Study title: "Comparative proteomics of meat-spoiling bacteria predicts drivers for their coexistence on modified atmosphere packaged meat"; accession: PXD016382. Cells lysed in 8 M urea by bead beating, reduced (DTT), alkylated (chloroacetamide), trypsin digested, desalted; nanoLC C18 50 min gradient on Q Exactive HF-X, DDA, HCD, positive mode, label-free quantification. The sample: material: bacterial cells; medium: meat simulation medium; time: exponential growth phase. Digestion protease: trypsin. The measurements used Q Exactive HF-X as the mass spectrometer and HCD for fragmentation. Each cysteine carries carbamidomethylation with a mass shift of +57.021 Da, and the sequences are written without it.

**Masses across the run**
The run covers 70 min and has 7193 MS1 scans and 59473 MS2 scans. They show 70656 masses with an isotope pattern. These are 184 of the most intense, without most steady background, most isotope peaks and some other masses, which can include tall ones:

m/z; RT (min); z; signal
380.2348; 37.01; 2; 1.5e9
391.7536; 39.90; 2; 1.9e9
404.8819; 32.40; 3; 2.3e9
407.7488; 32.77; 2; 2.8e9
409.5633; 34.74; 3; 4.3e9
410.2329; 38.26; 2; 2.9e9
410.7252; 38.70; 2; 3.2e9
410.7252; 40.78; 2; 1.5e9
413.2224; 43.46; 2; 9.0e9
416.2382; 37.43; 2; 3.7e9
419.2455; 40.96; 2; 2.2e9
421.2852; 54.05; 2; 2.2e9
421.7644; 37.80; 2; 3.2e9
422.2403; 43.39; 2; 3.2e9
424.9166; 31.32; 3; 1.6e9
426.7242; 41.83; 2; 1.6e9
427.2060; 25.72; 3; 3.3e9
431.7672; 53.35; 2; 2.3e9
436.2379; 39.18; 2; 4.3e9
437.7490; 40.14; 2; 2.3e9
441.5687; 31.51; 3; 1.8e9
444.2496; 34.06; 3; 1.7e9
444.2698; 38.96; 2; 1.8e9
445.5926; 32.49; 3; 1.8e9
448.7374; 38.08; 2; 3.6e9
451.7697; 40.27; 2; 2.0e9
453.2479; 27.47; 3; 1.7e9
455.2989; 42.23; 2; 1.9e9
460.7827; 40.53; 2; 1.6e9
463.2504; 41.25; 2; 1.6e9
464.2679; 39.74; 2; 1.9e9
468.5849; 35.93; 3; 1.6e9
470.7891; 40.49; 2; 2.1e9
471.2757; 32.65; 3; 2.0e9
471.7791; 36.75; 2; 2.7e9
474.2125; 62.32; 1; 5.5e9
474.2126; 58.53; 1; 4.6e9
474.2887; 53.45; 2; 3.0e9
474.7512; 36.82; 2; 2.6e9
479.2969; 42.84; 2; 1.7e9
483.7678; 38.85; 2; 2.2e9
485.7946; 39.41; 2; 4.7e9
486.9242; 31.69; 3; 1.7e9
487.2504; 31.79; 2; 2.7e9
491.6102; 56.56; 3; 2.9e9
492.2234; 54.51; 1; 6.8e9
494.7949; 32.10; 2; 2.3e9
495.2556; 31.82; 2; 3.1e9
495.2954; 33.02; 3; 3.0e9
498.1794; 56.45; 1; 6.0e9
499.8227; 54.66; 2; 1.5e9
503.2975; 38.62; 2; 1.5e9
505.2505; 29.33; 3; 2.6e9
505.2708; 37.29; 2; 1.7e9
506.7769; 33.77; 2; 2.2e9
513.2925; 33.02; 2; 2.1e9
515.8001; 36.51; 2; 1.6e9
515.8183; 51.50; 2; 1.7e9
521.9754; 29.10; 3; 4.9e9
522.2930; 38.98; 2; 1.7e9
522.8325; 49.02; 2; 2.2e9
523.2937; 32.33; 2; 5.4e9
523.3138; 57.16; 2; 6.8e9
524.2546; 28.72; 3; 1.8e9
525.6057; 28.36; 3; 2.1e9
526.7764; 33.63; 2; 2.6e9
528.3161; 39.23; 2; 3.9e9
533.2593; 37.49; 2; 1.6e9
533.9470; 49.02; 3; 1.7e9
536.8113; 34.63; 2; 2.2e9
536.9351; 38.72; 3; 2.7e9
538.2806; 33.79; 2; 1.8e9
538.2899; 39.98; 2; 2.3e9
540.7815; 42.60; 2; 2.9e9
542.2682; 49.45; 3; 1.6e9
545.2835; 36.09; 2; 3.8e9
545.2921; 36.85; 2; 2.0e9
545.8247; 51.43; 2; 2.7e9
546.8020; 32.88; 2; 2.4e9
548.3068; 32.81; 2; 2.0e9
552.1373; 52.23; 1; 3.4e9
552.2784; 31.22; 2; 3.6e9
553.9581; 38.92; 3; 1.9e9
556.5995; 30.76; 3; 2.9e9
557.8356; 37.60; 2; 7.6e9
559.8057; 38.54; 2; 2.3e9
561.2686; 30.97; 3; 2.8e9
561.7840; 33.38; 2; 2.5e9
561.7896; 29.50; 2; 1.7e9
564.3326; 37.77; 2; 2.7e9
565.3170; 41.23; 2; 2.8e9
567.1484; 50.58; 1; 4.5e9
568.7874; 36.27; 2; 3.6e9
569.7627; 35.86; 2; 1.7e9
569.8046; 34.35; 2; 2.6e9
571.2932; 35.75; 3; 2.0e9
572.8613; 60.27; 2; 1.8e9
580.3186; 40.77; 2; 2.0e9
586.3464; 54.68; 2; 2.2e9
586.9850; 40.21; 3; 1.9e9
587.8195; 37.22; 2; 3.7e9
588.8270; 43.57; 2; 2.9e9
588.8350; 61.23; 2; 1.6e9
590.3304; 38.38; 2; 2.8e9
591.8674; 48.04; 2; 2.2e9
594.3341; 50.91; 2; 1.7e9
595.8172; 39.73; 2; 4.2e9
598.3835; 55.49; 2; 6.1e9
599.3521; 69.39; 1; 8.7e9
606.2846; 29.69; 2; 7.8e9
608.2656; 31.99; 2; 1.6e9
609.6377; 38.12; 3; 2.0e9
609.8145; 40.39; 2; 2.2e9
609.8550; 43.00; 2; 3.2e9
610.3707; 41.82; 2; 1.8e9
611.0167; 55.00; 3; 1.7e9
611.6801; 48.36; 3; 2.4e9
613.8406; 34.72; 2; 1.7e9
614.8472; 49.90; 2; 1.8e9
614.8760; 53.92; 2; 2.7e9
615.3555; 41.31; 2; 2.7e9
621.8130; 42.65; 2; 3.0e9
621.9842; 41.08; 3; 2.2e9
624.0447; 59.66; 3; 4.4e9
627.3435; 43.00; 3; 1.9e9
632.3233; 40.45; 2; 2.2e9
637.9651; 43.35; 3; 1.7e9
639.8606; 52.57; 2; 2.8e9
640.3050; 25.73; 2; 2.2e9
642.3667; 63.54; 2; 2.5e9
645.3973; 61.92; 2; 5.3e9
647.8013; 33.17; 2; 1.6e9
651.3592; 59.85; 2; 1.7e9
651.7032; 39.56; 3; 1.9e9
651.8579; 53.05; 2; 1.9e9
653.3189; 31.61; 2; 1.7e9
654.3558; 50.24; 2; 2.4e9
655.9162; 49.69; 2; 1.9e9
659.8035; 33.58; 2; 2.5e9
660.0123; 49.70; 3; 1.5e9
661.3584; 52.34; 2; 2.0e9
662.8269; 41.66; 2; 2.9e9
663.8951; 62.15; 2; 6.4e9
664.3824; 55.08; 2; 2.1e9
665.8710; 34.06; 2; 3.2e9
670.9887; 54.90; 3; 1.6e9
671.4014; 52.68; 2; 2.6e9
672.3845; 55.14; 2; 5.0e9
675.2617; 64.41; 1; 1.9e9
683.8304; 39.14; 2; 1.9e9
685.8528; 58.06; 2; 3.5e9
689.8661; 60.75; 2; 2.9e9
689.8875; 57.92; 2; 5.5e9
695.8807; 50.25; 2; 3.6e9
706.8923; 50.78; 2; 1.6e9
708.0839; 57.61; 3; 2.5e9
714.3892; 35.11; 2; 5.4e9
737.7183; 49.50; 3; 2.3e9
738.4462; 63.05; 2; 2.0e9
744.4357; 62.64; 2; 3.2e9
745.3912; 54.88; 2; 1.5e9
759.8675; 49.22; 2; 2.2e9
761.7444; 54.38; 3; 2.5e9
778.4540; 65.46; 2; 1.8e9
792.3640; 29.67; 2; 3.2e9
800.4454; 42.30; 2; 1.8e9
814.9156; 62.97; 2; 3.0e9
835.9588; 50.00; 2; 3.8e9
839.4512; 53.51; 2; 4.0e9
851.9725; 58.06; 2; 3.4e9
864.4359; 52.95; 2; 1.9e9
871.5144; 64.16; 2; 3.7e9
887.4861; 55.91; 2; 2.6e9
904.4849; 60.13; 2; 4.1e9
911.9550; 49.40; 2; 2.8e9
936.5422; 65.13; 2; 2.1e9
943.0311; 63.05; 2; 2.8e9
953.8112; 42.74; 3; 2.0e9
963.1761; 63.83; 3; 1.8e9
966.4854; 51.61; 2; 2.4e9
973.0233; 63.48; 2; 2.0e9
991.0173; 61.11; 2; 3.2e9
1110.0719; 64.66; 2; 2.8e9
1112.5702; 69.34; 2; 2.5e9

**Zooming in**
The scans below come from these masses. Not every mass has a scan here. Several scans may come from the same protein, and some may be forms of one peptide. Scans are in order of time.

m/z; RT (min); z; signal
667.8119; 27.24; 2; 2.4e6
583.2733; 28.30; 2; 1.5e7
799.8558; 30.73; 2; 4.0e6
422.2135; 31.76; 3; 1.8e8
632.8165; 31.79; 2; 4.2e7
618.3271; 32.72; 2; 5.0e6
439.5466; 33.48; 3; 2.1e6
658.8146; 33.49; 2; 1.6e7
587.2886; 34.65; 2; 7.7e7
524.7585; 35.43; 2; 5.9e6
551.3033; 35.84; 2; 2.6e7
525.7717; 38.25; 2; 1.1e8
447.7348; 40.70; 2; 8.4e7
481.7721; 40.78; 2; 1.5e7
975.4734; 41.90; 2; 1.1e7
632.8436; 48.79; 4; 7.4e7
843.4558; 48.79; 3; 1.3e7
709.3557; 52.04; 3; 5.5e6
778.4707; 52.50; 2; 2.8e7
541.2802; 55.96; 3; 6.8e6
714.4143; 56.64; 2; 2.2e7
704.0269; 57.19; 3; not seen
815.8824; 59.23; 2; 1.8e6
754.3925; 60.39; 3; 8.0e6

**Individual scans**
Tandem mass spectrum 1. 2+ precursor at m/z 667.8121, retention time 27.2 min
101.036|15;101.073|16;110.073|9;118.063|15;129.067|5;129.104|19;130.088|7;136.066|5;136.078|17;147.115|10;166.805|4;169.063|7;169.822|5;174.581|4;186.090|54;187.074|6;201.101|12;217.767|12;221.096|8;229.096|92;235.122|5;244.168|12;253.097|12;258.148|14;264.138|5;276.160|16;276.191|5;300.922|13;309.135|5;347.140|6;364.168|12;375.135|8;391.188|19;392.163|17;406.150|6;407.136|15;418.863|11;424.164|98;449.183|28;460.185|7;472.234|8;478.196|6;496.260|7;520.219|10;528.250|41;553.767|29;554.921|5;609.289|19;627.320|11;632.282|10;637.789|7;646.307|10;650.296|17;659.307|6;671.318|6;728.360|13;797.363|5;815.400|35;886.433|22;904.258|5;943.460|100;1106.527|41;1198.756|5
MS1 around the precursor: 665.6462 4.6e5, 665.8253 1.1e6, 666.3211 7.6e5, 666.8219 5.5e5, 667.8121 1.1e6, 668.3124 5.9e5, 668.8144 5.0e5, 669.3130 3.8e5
Leading candidate: [Carbamyl]-GQYGASTVHDEK
Reliability: 85%
Not ruled out: none
From: Glucose-6-phosphate 1-dehydrogenase (zwf, A0A2R8A1H6)
Marked peaks:
- b1, 101.036
- immonium Q, 101.073
- immonium H, 110.073
- internal-GA, 129.067
- y1-H2O, 129.104
- y1-NH3, 130.088
- immonium Y, 136.078
- y1, 147.115
- a2, 201.101
- internal-YG, 221.096
- b2, 229.096
- internal-HD, 253.097
- y2-H2O, 258.148
- y2, 276.160
- a3, 364.168
- b3-NH3, 375.135
- y3, 391.188
- b3, 392.163
- b4, 449.183
- y9++, 472.234
- b5, 520.219
- y4, 528.250
- y10++, 553.767
- y11-NH3++, 609.289
- y5, 627.320
- y6, 728.360
- y7, 815.400
- y8, 886.433
- y9, 943.460
- y10, 1106.527

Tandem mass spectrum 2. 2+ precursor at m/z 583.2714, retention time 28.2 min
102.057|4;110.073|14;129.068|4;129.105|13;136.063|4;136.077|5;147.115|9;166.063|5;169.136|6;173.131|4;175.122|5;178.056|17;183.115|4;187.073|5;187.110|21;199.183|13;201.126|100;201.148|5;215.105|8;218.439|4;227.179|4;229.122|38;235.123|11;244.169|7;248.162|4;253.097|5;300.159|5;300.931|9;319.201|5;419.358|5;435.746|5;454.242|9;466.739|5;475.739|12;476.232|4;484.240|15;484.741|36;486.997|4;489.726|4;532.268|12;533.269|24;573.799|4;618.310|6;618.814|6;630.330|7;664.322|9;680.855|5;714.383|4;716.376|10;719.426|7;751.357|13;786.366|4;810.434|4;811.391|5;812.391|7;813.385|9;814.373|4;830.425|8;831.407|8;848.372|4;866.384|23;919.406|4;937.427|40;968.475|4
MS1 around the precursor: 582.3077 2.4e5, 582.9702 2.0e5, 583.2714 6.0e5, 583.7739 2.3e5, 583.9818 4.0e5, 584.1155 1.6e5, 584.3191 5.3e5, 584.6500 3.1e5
Leading candidate: DLADSSEEATK
Reliability: 99%
Not ruled out: none
From: Glucose-6-phosphate 1-dehydrogenase (zwf, A0A2R8A1H6)
Marked peaks:
- immonium E, 102.057
- y1-H2O, 129.105
- y1, 147.115
- a2, 201.126
- b2, 229.122
- y2, 248.162
- b3, 300.159
- y3, 319.201
- y6, 664.322
- y7, 751.357
- y8-H2O, 848.372
- y8, 866.384
- y9-H2O, 919.406
- y9, 937.427

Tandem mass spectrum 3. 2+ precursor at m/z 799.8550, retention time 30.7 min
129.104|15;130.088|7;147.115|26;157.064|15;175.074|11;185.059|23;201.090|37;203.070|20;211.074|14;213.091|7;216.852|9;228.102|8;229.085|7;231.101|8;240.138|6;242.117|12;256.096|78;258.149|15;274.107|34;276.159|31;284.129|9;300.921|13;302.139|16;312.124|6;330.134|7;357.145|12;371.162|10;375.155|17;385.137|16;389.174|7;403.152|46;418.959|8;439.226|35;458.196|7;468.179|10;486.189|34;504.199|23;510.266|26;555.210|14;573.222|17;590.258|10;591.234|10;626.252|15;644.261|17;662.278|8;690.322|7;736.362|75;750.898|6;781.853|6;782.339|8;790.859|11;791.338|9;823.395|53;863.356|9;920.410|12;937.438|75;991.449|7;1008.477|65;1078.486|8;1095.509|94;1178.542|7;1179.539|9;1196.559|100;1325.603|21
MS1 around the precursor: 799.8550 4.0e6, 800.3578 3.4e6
Leading candidate: N[Deamidated]SAETSANSPEAYEK
Reliability: 99%
Not ruled out: none
From: Glucose-6-phosphate 1-dehydrogenase (zwf, A0A2R8A1H6)
Marked peaks:
- y1-H2O, 129.104
- y1-NH3, 130.088
- y1, 147.115
- a2, 175.074
- b2-H2O, 185.059
- internal-AE, 201.090
- b2, 203.070
- internal-ET-H2O, 213.091
- internal-ET, 231.101
- b3-H2O, 256.096
- y2-H2O, 258.149
- b3, 274.107
- y2, 276.159
- internal-AET-H2O, 284.129
- internal-AET, 302.139
- a4, 375.155
- b4-H2O, 385.137
- internal-SAET, 389.174
- b4, 403.152
- y3, 439.226
- b5-H2O, 486.189
- b5, 504.199
- y4, 510.266
- b6-H2O, 573.222
- internal-PEAYE, 590.258
- b6, 591.234
- b7-H2O, 644.261
- b7, 662.278
- y6, 736.362
- precursor-NH3++, 791.338
- y7, 823.395
- b9, 863.356
- y8-NH3, 920.410
- y8, 937.438
- y9-NH3, 991.449
- y9, 1008.477
- y10-NH3, 1078.486
- y10, 1095.509
- y11-H2O, 1178.542
- y11-NH3, 1179.539
- y11, 1196.559
- y12, 1325.603

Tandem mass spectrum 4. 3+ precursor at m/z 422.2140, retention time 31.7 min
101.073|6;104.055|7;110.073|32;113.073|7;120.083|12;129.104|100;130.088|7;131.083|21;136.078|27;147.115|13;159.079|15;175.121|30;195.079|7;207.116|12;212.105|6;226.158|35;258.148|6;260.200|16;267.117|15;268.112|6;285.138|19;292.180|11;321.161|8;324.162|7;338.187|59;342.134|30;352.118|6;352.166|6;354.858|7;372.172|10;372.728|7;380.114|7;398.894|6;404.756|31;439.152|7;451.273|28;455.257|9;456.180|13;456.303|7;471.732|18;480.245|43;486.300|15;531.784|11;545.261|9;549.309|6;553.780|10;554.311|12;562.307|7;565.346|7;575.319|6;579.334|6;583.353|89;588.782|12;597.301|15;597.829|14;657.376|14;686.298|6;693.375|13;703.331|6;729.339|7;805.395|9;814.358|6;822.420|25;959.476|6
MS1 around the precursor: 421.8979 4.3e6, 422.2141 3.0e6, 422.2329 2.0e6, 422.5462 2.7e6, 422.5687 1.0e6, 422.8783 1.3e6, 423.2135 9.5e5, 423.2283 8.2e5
Leading candidate: ASFHENQIYR
Reliability: 99%
Not ruled out: none
From: Glucose-6-phosphate 1-dehydrogenase (zwf, A0A2R8A1H6)
Marked peaks:
- immonium Q, 101.073
- immonium H, 110.073
- immonium F, 120.083
- a2, 131.083
- immonium Y, 136.078
- b2, 159.079
- y1, 175.121
- y2-NH3, 321.161
- y2, 338.187
- internal-SFH, 372.172
- y3, 451.273
- y7-NH3++, 471.732
- y7++, 480.245
- y8-NH3++, 545.261
- y8++, 553.780
- y4-NH3, 562.307
- y4, 579.334
- y9-NH3++, 588.782
- y9++, 597.301
- b6, 686.298
- y5, 693.375
- y6-NH3, 805.395
- b7, 814.358
- y6, 822.420
- y7, 959.476

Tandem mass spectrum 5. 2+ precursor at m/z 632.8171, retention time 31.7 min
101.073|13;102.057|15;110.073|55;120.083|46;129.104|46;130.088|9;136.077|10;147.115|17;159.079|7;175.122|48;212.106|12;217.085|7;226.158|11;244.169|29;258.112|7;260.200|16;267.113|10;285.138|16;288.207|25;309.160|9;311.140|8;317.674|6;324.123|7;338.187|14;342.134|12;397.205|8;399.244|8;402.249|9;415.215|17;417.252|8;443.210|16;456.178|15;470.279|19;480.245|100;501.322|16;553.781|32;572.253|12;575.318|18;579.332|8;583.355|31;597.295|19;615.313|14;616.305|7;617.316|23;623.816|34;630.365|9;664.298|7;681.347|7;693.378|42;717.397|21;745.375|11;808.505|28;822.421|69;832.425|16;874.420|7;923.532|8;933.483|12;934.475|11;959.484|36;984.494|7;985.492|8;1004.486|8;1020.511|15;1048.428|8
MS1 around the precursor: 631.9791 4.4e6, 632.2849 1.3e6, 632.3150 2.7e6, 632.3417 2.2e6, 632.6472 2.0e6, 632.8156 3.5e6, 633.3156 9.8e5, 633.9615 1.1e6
Same neutral mass as scan 4, at another charge and at about the same time. Shared peaks include scan 4's y2, y4, y5, y6, y7, y7++, y8++ and y9++.
Leading candidate: ASFHENQIYR
Reliability: 99%
Not ruled out: none
From: Glucose-6-phosphate 1-dehydrogenase (zwf, A0A2R8A1H6)
Marked peaks:
- immonium Q, 101.073
- immonium E, 102.057
- immonium H, 110.073
- immonium F, 120.083
- immonium Y, 136.077
- b2, 159.079
- y1, 175.122
- internal-HE, 267.113
- internal-FH, 285.138
- y2, 338.187
- a4, 415.215
- b4, 443.210
- y7++, 480.245
- y8++, 553.781
- b5, 572.253
- y4, 579.332
- y9++, 597.295
- precursor-H2O++, 623.816
- y5, 693.378
- y6, 822.421
- y7, 959.484
Probable second peptide in the scan: RLEAM[Oxidation]QESTDSEVQVR (3+, m/z 631.98): b3 399.244, y3 402.249, b4 470.279, y4 501.322, b5 617.316, y5 630.365, y6 717.397, b6 745.375, y7 832.425, b7 874.420, y9 1020.511

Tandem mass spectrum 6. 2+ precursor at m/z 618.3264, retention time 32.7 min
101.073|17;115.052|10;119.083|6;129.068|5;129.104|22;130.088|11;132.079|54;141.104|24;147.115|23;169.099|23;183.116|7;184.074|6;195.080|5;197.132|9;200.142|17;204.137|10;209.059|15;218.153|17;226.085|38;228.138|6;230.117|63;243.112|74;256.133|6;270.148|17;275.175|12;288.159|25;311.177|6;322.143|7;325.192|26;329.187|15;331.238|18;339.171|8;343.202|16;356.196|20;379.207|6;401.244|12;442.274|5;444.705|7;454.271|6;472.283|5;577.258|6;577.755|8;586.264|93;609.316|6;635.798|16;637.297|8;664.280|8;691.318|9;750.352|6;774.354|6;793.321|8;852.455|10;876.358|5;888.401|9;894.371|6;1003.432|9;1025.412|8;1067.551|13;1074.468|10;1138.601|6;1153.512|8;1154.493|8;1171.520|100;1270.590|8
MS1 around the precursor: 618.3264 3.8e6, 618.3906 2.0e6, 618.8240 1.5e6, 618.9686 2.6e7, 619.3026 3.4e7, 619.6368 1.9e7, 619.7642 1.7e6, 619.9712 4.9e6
Leading candidate: PASQTETFVAGK
Reliability: 85%
Not ruled out: none
From: Glucose-6-phosphate 1-dehydrogenase (zwf, A0A2R8A1H6)
Marked peaks:
- immonium Q, 101.073
- y1-H2O, 129.104
- y1-NH3, 130.088
- a2, 141.104
- y1, 147.115
- b2, 169.099
- y2, 204.137
- a3, 228.138
- b3, 256.133
- y3, 275.175
- precursor-H2O++, 609.316
- y8, 852.455
- y10, 1067.551

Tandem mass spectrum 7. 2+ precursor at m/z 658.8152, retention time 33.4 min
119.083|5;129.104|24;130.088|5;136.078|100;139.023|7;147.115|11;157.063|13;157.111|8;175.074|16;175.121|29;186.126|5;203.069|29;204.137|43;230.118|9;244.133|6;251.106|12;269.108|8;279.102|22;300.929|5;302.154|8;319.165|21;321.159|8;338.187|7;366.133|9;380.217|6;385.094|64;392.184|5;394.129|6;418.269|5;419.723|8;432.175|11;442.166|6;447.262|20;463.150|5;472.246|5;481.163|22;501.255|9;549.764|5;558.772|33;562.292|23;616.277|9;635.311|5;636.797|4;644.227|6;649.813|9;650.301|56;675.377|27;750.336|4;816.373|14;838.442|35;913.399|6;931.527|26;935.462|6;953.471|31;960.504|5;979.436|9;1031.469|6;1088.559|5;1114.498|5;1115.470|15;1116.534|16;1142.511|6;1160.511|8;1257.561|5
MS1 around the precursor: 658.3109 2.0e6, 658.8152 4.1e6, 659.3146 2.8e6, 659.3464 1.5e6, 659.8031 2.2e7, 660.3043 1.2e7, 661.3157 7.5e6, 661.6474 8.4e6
Leading candidate: REWTNEYYR
Reliability: 99%
Not ruled out: none
From: Glucose-6-phosphate 1-dehydrogenase (zwf, A0A2R8A1H6)
Marked peaks:
- immonium Y, 136.078
- y1-H2O, 157.111
- y1, 175.121
- y2-NH3, 321.159
- y2, 338.187
- y3, 501.255
- precursor-H2O++, 649.813
- precursor-NH3++, 650.301
- b6, 816.373
- b7, 979.436
- y7, 1031.469
- b8, 1142.511
- y8, 1160.511
Probable second peptide in the scan: SDYDYLDKDGK (2+, m/z 659.80): y1 147.115, b2 203.069, y2 204.137, y3 319.165, b3 366.133, y4 447.262, b4 481.163, y5 562.292, b5 644.227, y6 675.377, y7 838.442, y8 953.471, b9 1115.470, y9 1116.534

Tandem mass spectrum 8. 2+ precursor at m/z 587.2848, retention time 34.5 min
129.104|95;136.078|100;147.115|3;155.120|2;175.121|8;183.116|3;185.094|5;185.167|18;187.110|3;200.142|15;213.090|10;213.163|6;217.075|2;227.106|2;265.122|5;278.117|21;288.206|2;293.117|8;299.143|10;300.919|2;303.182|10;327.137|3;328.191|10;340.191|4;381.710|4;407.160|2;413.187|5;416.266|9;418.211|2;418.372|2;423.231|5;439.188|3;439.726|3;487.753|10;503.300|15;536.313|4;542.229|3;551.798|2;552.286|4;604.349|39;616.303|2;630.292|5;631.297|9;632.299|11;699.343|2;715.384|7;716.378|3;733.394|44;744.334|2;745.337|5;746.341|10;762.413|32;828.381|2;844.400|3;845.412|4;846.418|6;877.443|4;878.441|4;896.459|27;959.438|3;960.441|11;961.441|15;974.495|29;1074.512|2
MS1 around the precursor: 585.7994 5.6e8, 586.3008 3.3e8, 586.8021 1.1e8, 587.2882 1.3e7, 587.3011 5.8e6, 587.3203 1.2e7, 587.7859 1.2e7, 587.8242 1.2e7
Leading candidate: GGYYETSGALR
Reliability: 90%
Not ruled out: none
From: Glucose-6-phosphate 1-dehydrogenase (zwf, A0A2R8A1H6)
Marked peaks:
- immonium Y, 136.078
- y1, 175.121
- b3, 278.117
- y2, 288.206
- y4, 416.266
- y8-H2O++, 439.726
- y5, 503.300
- y6, 604.349
- y7-H2O, 715.384
- y7, 733.394
- y8-H2O, 878.441
- y8, 896.459
Probable second peptide in the scan: VLDVNPDDQR (2+, m/z 585.80): b2 213.163, y2 303.182, b3 328.191, y3 418.211, y5 630.292, y6 744.334

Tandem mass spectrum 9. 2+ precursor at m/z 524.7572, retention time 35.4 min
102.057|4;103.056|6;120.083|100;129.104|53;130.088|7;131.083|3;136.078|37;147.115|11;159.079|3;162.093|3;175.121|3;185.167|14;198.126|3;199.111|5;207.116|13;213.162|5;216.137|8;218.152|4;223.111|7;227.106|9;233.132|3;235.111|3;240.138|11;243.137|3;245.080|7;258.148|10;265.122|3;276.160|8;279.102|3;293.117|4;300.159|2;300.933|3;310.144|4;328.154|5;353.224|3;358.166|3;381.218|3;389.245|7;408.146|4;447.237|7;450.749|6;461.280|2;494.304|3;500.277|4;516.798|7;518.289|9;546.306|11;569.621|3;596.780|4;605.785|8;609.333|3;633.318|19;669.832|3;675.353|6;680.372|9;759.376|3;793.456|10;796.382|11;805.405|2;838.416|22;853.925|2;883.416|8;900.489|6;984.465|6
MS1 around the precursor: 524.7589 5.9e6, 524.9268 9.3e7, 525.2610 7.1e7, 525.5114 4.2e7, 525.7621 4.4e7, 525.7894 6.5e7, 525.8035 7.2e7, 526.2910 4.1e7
Leading candidate: unidentified

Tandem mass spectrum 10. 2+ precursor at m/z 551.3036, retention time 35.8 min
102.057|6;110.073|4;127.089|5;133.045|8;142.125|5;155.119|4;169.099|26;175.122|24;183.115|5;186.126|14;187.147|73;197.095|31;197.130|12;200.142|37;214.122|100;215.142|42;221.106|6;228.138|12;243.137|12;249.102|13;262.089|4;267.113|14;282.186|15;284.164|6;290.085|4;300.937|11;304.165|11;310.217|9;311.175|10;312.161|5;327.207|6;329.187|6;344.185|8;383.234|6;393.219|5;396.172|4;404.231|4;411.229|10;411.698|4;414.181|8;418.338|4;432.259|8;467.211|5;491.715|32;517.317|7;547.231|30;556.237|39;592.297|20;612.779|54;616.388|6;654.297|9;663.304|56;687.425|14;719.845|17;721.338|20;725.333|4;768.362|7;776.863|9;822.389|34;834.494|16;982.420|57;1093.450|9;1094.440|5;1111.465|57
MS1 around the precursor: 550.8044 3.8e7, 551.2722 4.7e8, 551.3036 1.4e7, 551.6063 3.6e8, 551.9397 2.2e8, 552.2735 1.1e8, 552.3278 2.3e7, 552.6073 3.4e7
Leading candidate: EHFAVIGTAR isolated at M+1
Reliability: 90%
Not ruled out: none
From: Glucose-6-phosphate 1-dehydrogenase (zwf, A0A2R8A1H6)
Marked peaks:
- a1, 102.057
- immonium H, 110.073
- y1, 175.122
- b2-H2O, 249.102
- b2, 267.113
- b3-H2O, 396.172
- y4, 404.231
- b3, 414.181
- b4-H2O, 467.211
- y5, 517.317
- y6, 616.388
- y7, 687.425
- y8, 834.494

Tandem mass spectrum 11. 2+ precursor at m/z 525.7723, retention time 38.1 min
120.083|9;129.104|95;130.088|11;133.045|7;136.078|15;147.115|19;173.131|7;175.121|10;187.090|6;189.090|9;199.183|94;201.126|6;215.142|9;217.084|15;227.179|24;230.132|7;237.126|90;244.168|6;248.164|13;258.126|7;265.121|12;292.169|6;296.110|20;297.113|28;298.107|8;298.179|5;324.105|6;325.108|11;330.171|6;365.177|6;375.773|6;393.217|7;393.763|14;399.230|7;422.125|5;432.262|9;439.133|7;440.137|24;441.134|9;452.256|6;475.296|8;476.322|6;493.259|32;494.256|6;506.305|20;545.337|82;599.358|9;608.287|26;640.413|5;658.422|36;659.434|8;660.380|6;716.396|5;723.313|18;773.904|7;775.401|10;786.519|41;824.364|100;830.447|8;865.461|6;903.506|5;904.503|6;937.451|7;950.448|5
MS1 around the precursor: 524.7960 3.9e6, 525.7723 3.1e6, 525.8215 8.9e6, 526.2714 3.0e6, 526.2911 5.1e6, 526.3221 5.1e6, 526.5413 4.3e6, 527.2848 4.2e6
Leading candidate: LITDDGFNR
Reliability: 99%
Not ruled out: none
From: Glucose-6-phosphate 1-dehydrogenase (zwf, A0A2R8A1H6)
Marked peaks:
- immonium F, 120.083
- y1, 175.121
- a2, 199.183
- b2, 227.179
- internal-ITD, 330.171
- y4, 493.259
- y5, 608.287
- y6, 723.313
- y7, 824.364
- y8, 937.451
Probable second peptide in the scan: TYKIPSLTK (2+, m/z 525.82): y1 147.115, y2 248.164, b2 265.121, b3 393.217, b4 506.305, y5 545.337, y6 658.422, y7 786.519

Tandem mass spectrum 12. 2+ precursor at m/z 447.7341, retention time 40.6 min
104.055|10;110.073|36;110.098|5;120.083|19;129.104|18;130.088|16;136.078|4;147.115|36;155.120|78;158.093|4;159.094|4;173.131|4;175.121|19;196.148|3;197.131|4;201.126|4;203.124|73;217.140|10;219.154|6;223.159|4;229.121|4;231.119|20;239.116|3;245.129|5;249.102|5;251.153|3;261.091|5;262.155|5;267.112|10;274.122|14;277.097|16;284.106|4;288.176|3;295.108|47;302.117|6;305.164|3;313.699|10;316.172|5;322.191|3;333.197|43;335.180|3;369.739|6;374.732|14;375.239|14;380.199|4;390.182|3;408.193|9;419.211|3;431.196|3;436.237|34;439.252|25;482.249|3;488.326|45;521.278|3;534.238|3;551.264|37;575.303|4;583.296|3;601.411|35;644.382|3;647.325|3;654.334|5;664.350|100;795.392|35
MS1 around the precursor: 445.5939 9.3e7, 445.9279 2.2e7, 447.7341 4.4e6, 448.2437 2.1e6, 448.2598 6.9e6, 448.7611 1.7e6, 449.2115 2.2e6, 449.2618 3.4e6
Leading candidate: VMIDNFR
Reliability: 99%
Not ruled out: none
From: Glucose-6-phosphate 1-dehydrogenase (zwf, A0A2R8A1H6)
Marked peaks:
- immonium M, 104.055
- immonium F, 120.083
- y1-NH3, 158.093
- y1, 175.121
- a2, 203.124
- b2, 231.119
- y2-NH3, 305.164
- y2, 322.191
- y3-NH3, 419.211
- y3, 436.237
- y4-NH3, 534.238
- y4, 551.264
- y5-NH3, 647.325
- y5, 664.350
- y6, 795.392

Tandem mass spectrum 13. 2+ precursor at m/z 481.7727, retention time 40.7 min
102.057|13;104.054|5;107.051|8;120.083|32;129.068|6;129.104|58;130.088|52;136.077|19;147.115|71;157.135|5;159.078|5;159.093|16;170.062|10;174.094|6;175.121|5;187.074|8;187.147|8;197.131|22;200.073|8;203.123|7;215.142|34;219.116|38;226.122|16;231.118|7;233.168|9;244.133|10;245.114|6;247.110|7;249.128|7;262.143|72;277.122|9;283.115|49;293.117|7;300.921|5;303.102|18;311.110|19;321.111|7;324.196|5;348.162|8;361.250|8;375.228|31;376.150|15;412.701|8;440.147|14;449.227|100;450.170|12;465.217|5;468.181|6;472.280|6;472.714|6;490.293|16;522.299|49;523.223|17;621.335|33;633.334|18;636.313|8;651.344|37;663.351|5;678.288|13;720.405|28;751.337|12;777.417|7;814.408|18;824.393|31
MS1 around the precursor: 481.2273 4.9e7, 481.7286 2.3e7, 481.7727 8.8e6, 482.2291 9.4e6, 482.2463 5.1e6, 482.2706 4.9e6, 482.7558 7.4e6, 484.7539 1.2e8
Leading candidate: EIVMETIK
Reliability: 99%
Not ruled out: none
From: Glucose-6-phosphate 1-dehydrogenase (zwf, A0A2R8A1H6)
Marked peaks:
- a1, 102.057
- immonium M, 104.054
- y1-H2O, 129.104
- y1-NH3, 130.088
- y1, 147.115
- a2, 215.142
- b3-H2O, 324.196
- y3, 361.250
- y4-H2O, 472.280
- y4, 490.293
- y5, 621.335
- y6, 720.405
Probable second peptide in the scan: M[Oxidation]YEFLDK (2+, m/z 481.23): y2 262.143, b2 311.110, y3 375.228, y4 522.299, y5 651.344, y6 814.408

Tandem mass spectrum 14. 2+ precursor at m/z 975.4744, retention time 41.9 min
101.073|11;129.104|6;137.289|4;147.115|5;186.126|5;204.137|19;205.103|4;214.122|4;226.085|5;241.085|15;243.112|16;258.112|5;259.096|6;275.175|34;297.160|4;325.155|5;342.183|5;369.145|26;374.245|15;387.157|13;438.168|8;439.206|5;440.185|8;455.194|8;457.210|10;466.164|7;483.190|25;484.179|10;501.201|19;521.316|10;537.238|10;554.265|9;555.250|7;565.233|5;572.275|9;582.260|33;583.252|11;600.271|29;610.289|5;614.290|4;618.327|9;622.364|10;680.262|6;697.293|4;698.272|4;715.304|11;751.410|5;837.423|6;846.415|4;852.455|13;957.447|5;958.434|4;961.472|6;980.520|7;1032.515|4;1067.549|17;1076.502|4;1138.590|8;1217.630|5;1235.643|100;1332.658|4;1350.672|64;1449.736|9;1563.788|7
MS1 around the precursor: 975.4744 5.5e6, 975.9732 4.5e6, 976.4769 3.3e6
Compared with scan 6, the neutral mass is about 714.30 Da heavier. The peaks in common include scan 6's y1, y2, y3, y8 and y10.
Leading candidate: EEQNVDPASQTETFVAGK
Reliability: 99%
Not ruled out: none
From: Glucose-6-phosphate 1-dehydrogenase (zwf, A0A2R8A1H6)
Marked peaks:
- immonium Q, 101.073
- y1-H2O, 129.104
- y1, 147.115
- y2-H2O, 186.126
- y2, 204.137
- internal-NV, 214.122
- b2-H2O, 241.085
- internal-QN, 243.112
- internal-EQ, 258.112
- b2, 259.096
- y3, 275.175
- internal-QNV, 342.183
- b3-H2O, 369.145
- y4, 374.245
- b3, 387.157
- internal-QNVD, 457.210
- b4-H2O, 483.190
- b4-NH3, 484.179
- b4, 501.201
- y5, 521.316
- a5, 572.275
- b5-H2O, 582.260
- b5, 600.271
- internal-PASQTE, 614.290
- y12++, 618.327
- y6, 622.364
- b6-H2O, 697.293
- b6-NH3, 698.272
- b6, 715.304
- y7, 751.410
- y16-H2O++, 837.423
- y8, 852.455
- y9, 980.520
- y10, 1067.549
- y11, 1138.590
- y12-H2O, 1217.630
- y12, 1235.643
- y13-H2O, 1332.658
- y13, 1350.672
- y14, 1449.736
- y15, 1563.788

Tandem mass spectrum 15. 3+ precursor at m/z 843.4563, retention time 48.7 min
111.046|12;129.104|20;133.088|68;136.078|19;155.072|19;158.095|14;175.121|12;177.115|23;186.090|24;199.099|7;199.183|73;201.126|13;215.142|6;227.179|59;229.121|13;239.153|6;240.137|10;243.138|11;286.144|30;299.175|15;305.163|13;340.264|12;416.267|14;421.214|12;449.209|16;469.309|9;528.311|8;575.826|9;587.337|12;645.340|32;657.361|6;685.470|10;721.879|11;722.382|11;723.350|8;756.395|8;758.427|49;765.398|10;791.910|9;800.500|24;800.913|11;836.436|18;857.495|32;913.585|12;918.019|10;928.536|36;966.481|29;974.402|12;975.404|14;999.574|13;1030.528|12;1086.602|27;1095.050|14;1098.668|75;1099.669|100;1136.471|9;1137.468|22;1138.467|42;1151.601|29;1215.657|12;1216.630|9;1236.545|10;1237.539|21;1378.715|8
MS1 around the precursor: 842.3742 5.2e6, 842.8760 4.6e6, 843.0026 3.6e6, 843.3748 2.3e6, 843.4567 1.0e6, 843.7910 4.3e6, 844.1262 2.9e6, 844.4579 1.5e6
Leading candidate: LIIEKPFGHDYESAAVLNDQIR
Reliability: 99%
Not ruled out: none
From: Glucose-6-phosphate 1-dehydrogenase (zwf, A0A2R8A1H6)
Marked peaks:
- immonium Y, 136.078
- y1-NH3, 158.095
- y1, 175.121
- a2, 199.183
- internal-IE-CO, 215.142
- b2, 227.179
- internal-IE, 243.138
- b3, 340.264
- y3, 416.267
- b4, 469.309
- b10++, 575.826
- y5, 645.340
- b11++, 657.361
- b12++, 721.879
- b12++ isotope, 722.382
- b13-H2O++, 756.395
- y6, 758.427
- b13++, 765.398
- b14-H2O++, 791.910
- b14++, 800.913
- b15++, 836.436
- y7, 857.495
- y8, 928.536
- y17++, 966.481
- y9, 999.574
- y18++, 1030.528
- y10, 1086.602
- y19++, 1095.050
- y20++, 1151.601
- y11, 1215.657
- y12, 1378.715

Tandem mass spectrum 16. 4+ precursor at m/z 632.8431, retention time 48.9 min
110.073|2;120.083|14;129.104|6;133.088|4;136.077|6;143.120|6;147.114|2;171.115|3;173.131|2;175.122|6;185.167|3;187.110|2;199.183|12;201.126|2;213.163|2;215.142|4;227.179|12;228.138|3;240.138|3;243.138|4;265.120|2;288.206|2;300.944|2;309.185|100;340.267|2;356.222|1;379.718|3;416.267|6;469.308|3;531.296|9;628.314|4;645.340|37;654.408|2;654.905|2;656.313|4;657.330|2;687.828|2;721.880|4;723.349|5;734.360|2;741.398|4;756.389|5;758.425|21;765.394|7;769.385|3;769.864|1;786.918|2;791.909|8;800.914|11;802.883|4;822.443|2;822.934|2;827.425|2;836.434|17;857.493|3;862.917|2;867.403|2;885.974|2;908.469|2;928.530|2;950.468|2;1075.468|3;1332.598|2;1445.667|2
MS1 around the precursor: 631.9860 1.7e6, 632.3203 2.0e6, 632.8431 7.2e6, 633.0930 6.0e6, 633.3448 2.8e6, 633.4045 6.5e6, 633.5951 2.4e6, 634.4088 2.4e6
The same neutral mass as scan 15, in a different charge state and at about the same time. The peaks in common include that scan's b14++, b15++, y1, y3, y5, y6, y7 and y8.
Leading candidate: LIIEKPFGHDYESAAVLNDQIR
Reliability: 99%
Not ruled out: none
From: Glucose-6-phosphate 1-dehydrogenase (zwf, A0A2R8A1H6)
Marked peaks:
- immonium H, 110.073
- immonium F, 120.083
- immonium Y, 136.077
- internal-AV-CO, 143.120
- internal-AV, 171.115
- y1, 175.122
- internal-VL-CO, 185.167
- a2, 199.183
- internal-VL, 213.163
- internal-IE-CO, 215.142
- b2, 227.179
- internal-LN, 228.138
- internal-IE, 243.138
- y2, 288.206
- b3, 340.267
- internal-IIE, 356.222
- y6++, 379.718
- y3, 416.267
- b4, 469.308
- y4, 531.296
- y5-NH3, 628.314
- y5, 645.340
- b12++, 721.880
- y6-NH3, 741.398
- b13-H2O++, 756.389
- y6, 758.425
- b13++, 765.394
- b14-H2O++, 791.909
- b14++, 800.914
- b15-H2O++, 827.425
- b15++, 836.434
- y7, 857.493
- b16++, 885.974
- y8, 928.530

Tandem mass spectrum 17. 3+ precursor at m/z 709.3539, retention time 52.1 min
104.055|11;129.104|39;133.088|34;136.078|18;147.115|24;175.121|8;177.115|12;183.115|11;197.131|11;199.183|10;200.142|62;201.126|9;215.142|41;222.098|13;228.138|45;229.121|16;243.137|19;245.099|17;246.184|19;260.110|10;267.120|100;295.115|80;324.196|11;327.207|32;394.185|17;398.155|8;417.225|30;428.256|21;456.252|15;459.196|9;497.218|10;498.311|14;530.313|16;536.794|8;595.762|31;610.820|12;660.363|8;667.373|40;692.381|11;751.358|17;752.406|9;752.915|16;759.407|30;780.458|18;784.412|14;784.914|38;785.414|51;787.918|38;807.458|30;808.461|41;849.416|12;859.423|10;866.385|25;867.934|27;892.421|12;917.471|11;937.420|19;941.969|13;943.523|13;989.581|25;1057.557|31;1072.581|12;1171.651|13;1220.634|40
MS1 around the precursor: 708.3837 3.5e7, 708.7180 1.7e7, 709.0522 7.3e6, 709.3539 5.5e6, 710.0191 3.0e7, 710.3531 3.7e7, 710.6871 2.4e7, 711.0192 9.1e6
Leading candidate: EIVM[Oxidation]ETIKDLADSSEEATK isolated at M+1
Reliability: 90%
Not ruled out: none
From: Glucose-6-phosphate 1-dehydrogenase (zwf, A0A2R8A1H6)
Marked peaks:
- immonium M, 104.055
- y1-H2O, 129.104
- y1, 147.115
- a2, 215.142
- b2, 243.137
- b3-H2O, 324.196
- y7, 751.358
- y8, 866.385
- y16++, 892.421
- y9, 937.420
- y17++, 941.969

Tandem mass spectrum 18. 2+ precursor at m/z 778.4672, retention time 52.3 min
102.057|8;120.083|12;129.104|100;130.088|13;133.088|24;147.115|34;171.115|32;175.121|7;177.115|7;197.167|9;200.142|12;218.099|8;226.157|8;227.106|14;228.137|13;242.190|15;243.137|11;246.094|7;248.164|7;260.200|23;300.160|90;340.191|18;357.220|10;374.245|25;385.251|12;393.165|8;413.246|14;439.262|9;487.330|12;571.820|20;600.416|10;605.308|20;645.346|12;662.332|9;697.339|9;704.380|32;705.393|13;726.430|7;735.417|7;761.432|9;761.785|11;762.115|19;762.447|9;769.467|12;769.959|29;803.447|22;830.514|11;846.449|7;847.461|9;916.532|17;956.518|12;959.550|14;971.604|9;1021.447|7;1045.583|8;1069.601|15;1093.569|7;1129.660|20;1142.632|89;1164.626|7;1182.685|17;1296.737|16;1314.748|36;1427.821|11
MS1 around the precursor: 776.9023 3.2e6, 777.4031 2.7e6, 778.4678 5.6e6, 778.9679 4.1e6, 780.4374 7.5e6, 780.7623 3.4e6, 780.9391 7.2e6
Leading candidate: KIGQGLETELLNLK
Reliability: 99%
Not ruled out: none
From: Glucose-6-phosphate 1-dehydrogenase (zwf, A0A2R8A1H6)
Marked peaks:
- immonium E, 102.057
- y1-H2O, 129.104
- y1-NH3, 130.088
- y1, 147.115
- b2, 242.190
- y2, 260.200
- internal-GLE, 300.160
- y3-NH3, 357.220
- y3, 374.245
- y4, 487.330
- y5, 600.416
- b7, 726.430
- precursor-H2O++, 769.467
- precursor-NH3++, 769.959
- y7, 830.514
- b9, 956.518
- y8, 959.550
- b10, 1069.601
- y10, 1129.660
- b11, 1182.685
- b12, 1296.737
- y12, 1314.748
- y13, 1427.821

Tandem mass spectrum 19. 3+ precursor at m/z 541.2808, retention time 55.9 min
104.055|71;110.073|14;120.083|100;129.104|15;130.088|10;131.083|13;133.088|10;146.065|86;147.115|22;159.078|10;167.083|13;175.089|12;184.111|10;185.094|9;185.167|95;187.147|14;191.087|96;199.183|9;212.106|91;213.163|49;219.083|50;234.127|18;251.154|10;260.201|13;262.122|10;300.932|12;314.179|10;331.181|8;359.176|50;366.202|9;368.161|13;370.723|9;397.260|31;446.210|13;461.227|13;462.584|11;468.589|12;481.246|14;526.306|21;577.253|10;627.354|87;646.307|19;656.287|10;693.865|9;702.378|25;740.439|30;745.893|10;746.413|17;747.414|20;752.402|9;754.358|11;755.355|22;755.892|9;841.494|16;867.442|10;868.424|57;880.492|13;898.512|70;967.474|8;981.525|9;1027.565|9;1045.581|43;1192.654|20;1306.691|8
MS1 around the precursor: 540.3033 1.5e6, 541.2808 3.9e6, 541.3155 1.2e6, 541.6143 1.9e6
Leading candidate: MSPNFFGTITEHLK
Reliability: 99%
Not ruled out: none
From: Glucose-6-phosphate 1-dehydrogenase (zwf, A0A2R8A1H6)
Marked peaks:
- immonium M, 104.055
- immonium H, 110.073
- immonium F, 120.083
- y1-H2O, 129.104
- y1-NH3, 130.088
- internal-GT-CO, 131.083
- y1, 147.115
- internal-GT, 159.078
- internal-SP-H2O, 167.083
- internal-PN-CO, 184.111
- internal-SP, 185.094
- a2, 191.087
- internal-PN, 212.106
- b2, 219.083
- internal-NF-CO, 234.127
- internal-HL, 251.154
- y2, 260.201
- internal-NF, 262.122
- y5++, 314.179
- internal-PNF, 359.176
- internal-TEH, 368.161
- y6++, 370.723
- y3, 397.260
- internal-SPNF, 446.210
- y12+++, 468.589
- internal-ITEH, 481.246
- y4, 526.306
- b5, 577.253
- y5, 627.354
- y12-NH3++, 693.865
- y12++, 702.378
- y6, 740.439
- y13++, 745.893
- y7, 841.494
- y8-H2O, 880.492
- y8, 898.512
- y9-H2O, 1027.565
- y9, 1045.581
- y10, 1192.654
- y11, 1306.691

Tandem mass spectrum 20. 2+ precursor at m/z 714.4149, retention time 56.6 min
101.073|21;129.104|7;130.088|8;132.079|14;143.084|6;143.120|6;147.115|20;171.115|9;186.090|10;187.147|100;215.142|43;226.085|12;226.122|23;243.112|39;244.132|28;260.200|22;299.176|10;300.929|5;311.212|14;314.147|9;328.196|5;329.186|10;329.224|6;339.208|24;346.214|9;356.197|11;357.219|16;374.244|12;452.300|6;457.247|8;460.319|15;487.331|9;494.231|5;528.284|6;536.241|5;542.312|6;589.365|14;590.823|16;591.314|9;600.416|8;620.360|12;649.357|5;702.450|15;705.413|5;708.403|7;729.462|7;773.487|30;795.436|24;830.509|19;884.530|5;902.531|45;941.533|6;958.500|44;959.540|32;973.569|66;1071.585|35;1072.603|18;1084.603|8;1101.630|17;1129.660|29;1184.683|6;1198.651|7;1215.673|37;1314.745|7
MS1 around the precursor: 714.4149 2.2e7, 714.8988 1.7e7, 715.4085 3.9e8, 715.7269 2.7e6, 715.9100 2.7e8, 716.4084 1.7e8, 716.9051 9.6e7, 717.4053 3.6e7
Relative to scan 18, the neutral mass is about 128.10 Da lighter. The peaks in common include that scan's y1, y2, y3, y4, y5, y7, y10 and y12.
Leading candidate: IGQGLETELLNLK
Reliability: 90%
Not ruled out: none
From: Glucose-6-phosphate 1-dehydrogenase (zwf, A0A2R8A1H6)
Marked peaks:
- immonium Q, 101.073
- y1-H2O, 129.104
- y1-NH3, 130.088
- a2, 143.120
- y1, 147.115
- b2, 171.115
- internal-GQG, 243.112
- y2, 260.200
- b3, 299.176
- b4, 356.197
- y3-NH3, 357.219
- y3, 374.244
- y4, 487.331
- y5, 600.416
- y11-H2O++, 620.360
- y12-NH3++, 649.357
- precursor-H2O++, 705.413
- y6, 729.462
- y7, 830.509
- y10, 1129.660
- y12, 1314.745
Probable second peptide in the scan: TLNQAEALESILK (2+, m/z 715.41): b2 215.142, b3 329.186, b4 457.247, y4 460.319, b5 528.284, y5 589.365, y6 702.450, y7 773.487, y8 902.531, y9 973.569, y10 1101.630, y11 1215.673

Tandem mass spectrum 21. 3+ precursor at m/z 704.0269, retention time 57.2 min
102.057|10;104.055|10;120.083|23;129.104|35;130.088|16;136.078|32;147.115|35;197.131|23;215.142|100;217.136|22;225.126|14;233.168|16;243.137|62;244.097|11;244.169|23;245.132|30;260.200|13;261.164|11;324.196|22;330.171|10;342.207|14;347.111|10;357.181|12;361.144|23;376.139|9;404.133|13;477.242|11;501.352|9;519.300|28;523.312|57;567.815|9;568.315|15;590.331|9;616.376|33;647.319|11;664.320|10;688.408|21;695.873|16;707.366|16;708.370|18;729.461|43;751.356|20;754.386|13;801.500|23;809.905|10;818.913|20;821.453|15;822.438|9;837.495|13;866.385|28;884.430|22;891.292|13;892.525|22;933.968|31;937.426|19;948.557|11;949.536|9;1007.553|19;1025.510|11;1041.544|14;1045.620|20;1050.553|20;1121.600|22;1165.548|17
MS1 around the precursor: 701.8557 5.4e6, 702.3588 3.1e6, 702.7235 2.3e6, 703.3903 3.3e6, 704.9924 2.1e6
Leading candidate: EIVMETIKDLADSSEEATK isolated at M+1
Reliability: 99%
Not ruled out: none
From: Glucose-6-phosphate 1-dehydrogenase (zwf, A0A2R8A1H6)
Marked peaks:
- a1, 102.057
- immonium M, 104.055
- y1-H2O, 129.104
- y1-NH3, 130.088
- y1, 147.115
- a2, 215.142
- b2-H2O, 225.126
- b2, 243.137
- b3-H2O, 324.196
- b3, 342.207
- y12++, 647.319
- y6, 664.320
- y7, 751.356
- y14++, 754.386
- y15-H2O++, 809.905
- y15++, 818.913
- y8, 866.385
- y16++, 884.430
- y17++, 933.968
- y9, 937.426
- b9-H2O, 1041.544
- y11, 1165.548

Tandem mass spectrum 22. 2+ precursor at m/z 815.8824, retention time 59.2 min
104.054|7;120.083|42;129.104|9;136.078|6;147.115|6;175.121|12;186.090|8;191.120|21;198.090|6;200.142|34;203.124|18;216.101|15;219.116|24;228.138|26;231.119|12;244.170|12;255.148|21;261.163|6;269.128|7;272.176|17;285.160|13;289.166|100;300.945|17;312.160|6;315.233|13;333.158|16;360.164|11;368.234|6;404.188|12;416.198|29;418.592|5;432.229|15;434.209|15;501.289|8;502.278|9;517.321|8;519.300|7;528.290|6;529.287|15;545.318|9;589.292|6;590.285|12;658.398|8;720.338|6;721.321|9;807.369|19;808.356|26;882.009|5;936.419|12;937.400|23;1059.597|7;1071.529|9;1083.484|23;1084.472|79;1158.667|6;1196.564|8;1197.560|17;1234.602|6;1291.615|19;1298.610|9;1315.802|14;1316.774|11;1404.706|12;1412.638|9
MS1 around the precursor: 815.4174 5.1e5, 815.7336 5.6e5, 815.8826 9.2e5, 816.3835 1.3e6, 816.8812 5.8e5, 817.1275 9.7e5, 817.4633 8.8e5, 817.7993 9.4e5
Leading candidate: FANTIFESMWN[Deamidated]NR
Reliability: 95%
Not ruled out: none
From: Glucose-6-phosphate 1-dehydrogenase (zwf, A0A2R8A1H6)
Marked peaks:
- immonium M, 104.054
- immonium F, 120.083
- y1, 175.121
- internal-AN, 186.090
- a2, 191.120
- internal-NT-H2O, 198.090
- internal-NT, 216.101
- b2, 219.116
- internal-IF, 261.163
- y2, 289.166
- b3, 333.158
- y3, 404.188
- b4-H2O, 416.198
- b4, 434.209
- b5-H2O, 529.287
- y4, 590.285
- y5, 721.321
- precursor-NH3++, 807.369
- y6, 808.356
- y7, 937.400
- y8, 1084.472
- y9, 1197.560
- y10, 1298.610
- y11, 1412.638

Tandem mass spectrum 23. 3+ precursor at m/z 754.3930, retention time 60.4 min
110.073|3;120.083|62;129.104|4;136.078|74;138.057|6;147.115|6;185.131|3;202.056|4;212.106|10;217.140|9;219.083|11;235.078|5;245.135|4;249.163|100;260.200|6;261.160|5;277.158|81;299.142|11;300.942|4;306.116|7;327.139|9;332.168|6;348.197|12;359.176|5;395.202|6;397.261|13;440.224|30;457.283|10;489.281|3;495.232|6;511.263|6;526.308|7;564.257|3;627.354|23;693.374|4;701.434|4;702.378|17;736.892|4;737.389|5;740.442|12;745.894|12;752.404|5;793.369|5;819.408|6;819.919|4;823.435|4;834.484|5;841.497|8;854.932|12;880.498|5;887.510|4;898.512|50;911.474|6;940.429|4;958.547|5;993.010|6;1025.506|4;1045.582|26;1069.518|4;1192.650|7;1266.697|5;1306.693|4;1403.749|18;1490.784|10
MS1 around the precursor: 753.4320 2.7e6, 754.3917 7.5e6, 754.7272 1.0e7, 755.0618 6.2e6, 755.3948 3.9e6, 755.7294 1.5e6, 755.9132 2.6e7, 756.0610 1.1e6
Compared with scan 19, the neutral mass is about 639.34 Da heavier. The peaks in common include that scan's y6, y7, y8, y9, y10, y11, y12++ and y13++.
Leading candidate: IYYLAM[Oxidation]SPNFFGTITEHLK
Reliability: 99%
Not ruled out: none
From: Glucose-6-phosphate 1-dehydrogenase (zwf, A0A2R8A1H6)
Marked peaks:
- immonium H, 110.073
- immonium F, 120.083
- y1-H2O, 129.104
- immonium Y, 136.078
- y1, 147.115
- internal-LA, 185.131
- internal-PN, 212.106
- internal-AM[Oxidation], 219.083
- internal-M[Oxidation]S, 235.078
- a2, 249.163
- y2, 260.200
- b2, 277.158
- internal-SPN, 299.142
- internal-AM[Oxidation]S, 306.116
- internal-YY, 327.139
- internal-LAM[Oxidation], 332.168
- internal-YLA, 348.197
- internal-PNF, 359.176
- y3, 397.261
- b3, 440.224
- internal-YLAM[Oxidation], 495.232
- internal-YYLA, 511.263
- y4, 526.308
- y5, 627.354
- y12-H2O++, 693.374
- y12++, 702.378
- y13-H2O++, 736.892
- y13-NH3++, 737.389
- y6, 740.442
- y13++, 745.894
- y14++, 819.408
- y7, 841.497
- y15++, 854.932
- y8-H2O, 880.498
- y8, 898.512
- y16++, 911.474
- y17++, 993.010
- y9, 1045.582
- b9, 1069.518
- y10, 1192.650
- y11, 1306.693
- y12, 1403.749
- y13, 1490.784

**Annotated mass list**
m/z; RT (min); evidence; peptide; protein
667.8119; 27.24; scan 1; [Carbamyl]-GQYGASTVHDEK; zwf
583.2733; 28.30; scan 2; DLADSSEEATK; zwf
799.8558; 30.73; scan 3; N[Deamidated]SAETSANSPEAYEK; zwf
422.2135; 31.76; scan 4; ASFHENQIYR; zwf
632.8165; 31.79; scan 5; ASFHENQIYR; zwf
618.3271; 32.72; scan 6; PASQTETFVAGK; zwf
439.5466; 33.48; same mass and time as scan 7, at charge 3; REWTNEYYR; zwf
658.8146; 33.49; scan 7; REWTNEYYR; zwf
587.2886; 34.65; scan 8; GGYYETSGALR; zwf
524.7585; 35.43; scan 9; unknown; -
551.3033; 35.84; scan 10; EHFAVIGTAR isolated at M+1; zwf
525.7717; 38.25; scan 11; LITDDGFNR; zwf
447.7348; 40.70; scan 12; VMIDNFR; zwf
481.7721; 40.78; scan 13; EIVMETIK; zwf
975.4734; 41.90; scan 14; EEQNVDPASQTETFVAGK; zwf
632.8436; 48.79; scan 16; LIIEKPFGHDYESAAVLNDQIR; zwf
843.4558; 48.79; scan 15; LIIEKPFGHDYESAAVLNDQIR; zwf
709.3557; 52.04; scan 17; EIVM[Oxidation]ETIKDLADSSEEATK isolated at M+1; zwf
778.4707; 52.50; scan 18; KIGQGLETELLNLK; zwf
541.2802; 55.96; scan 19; MSPNFFGTITEHLK; zwf
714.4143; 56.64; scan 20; IGQGLETELLNLK; zwf
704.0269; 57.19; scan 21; EIVMETIKDLADSSEEATK isolated at M+1; zwf
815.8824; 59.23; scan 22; FANTIFESMWN[Deamidated]NR; zwf
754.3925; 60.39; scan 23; IYYLAM[Oxidation]SPNFFGTITEHLK; zwf

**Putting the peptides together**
- Scans 1, 2, 3, 4, 5, 6, 7, 8, 10, 11, 12, 13, 14, 15, 16, 17, 18, 19, 20, 21, 22 and 23: 19 peptides of Glucose-6-phosphate 1-dehydrogenase (zwf, A0A2R8A1H6). These scans cover residues 38-75, 114-132, 136-176, 194-206, 225-235, 288-299, 305-329, 393-406 and 409-423 of its 494 residues.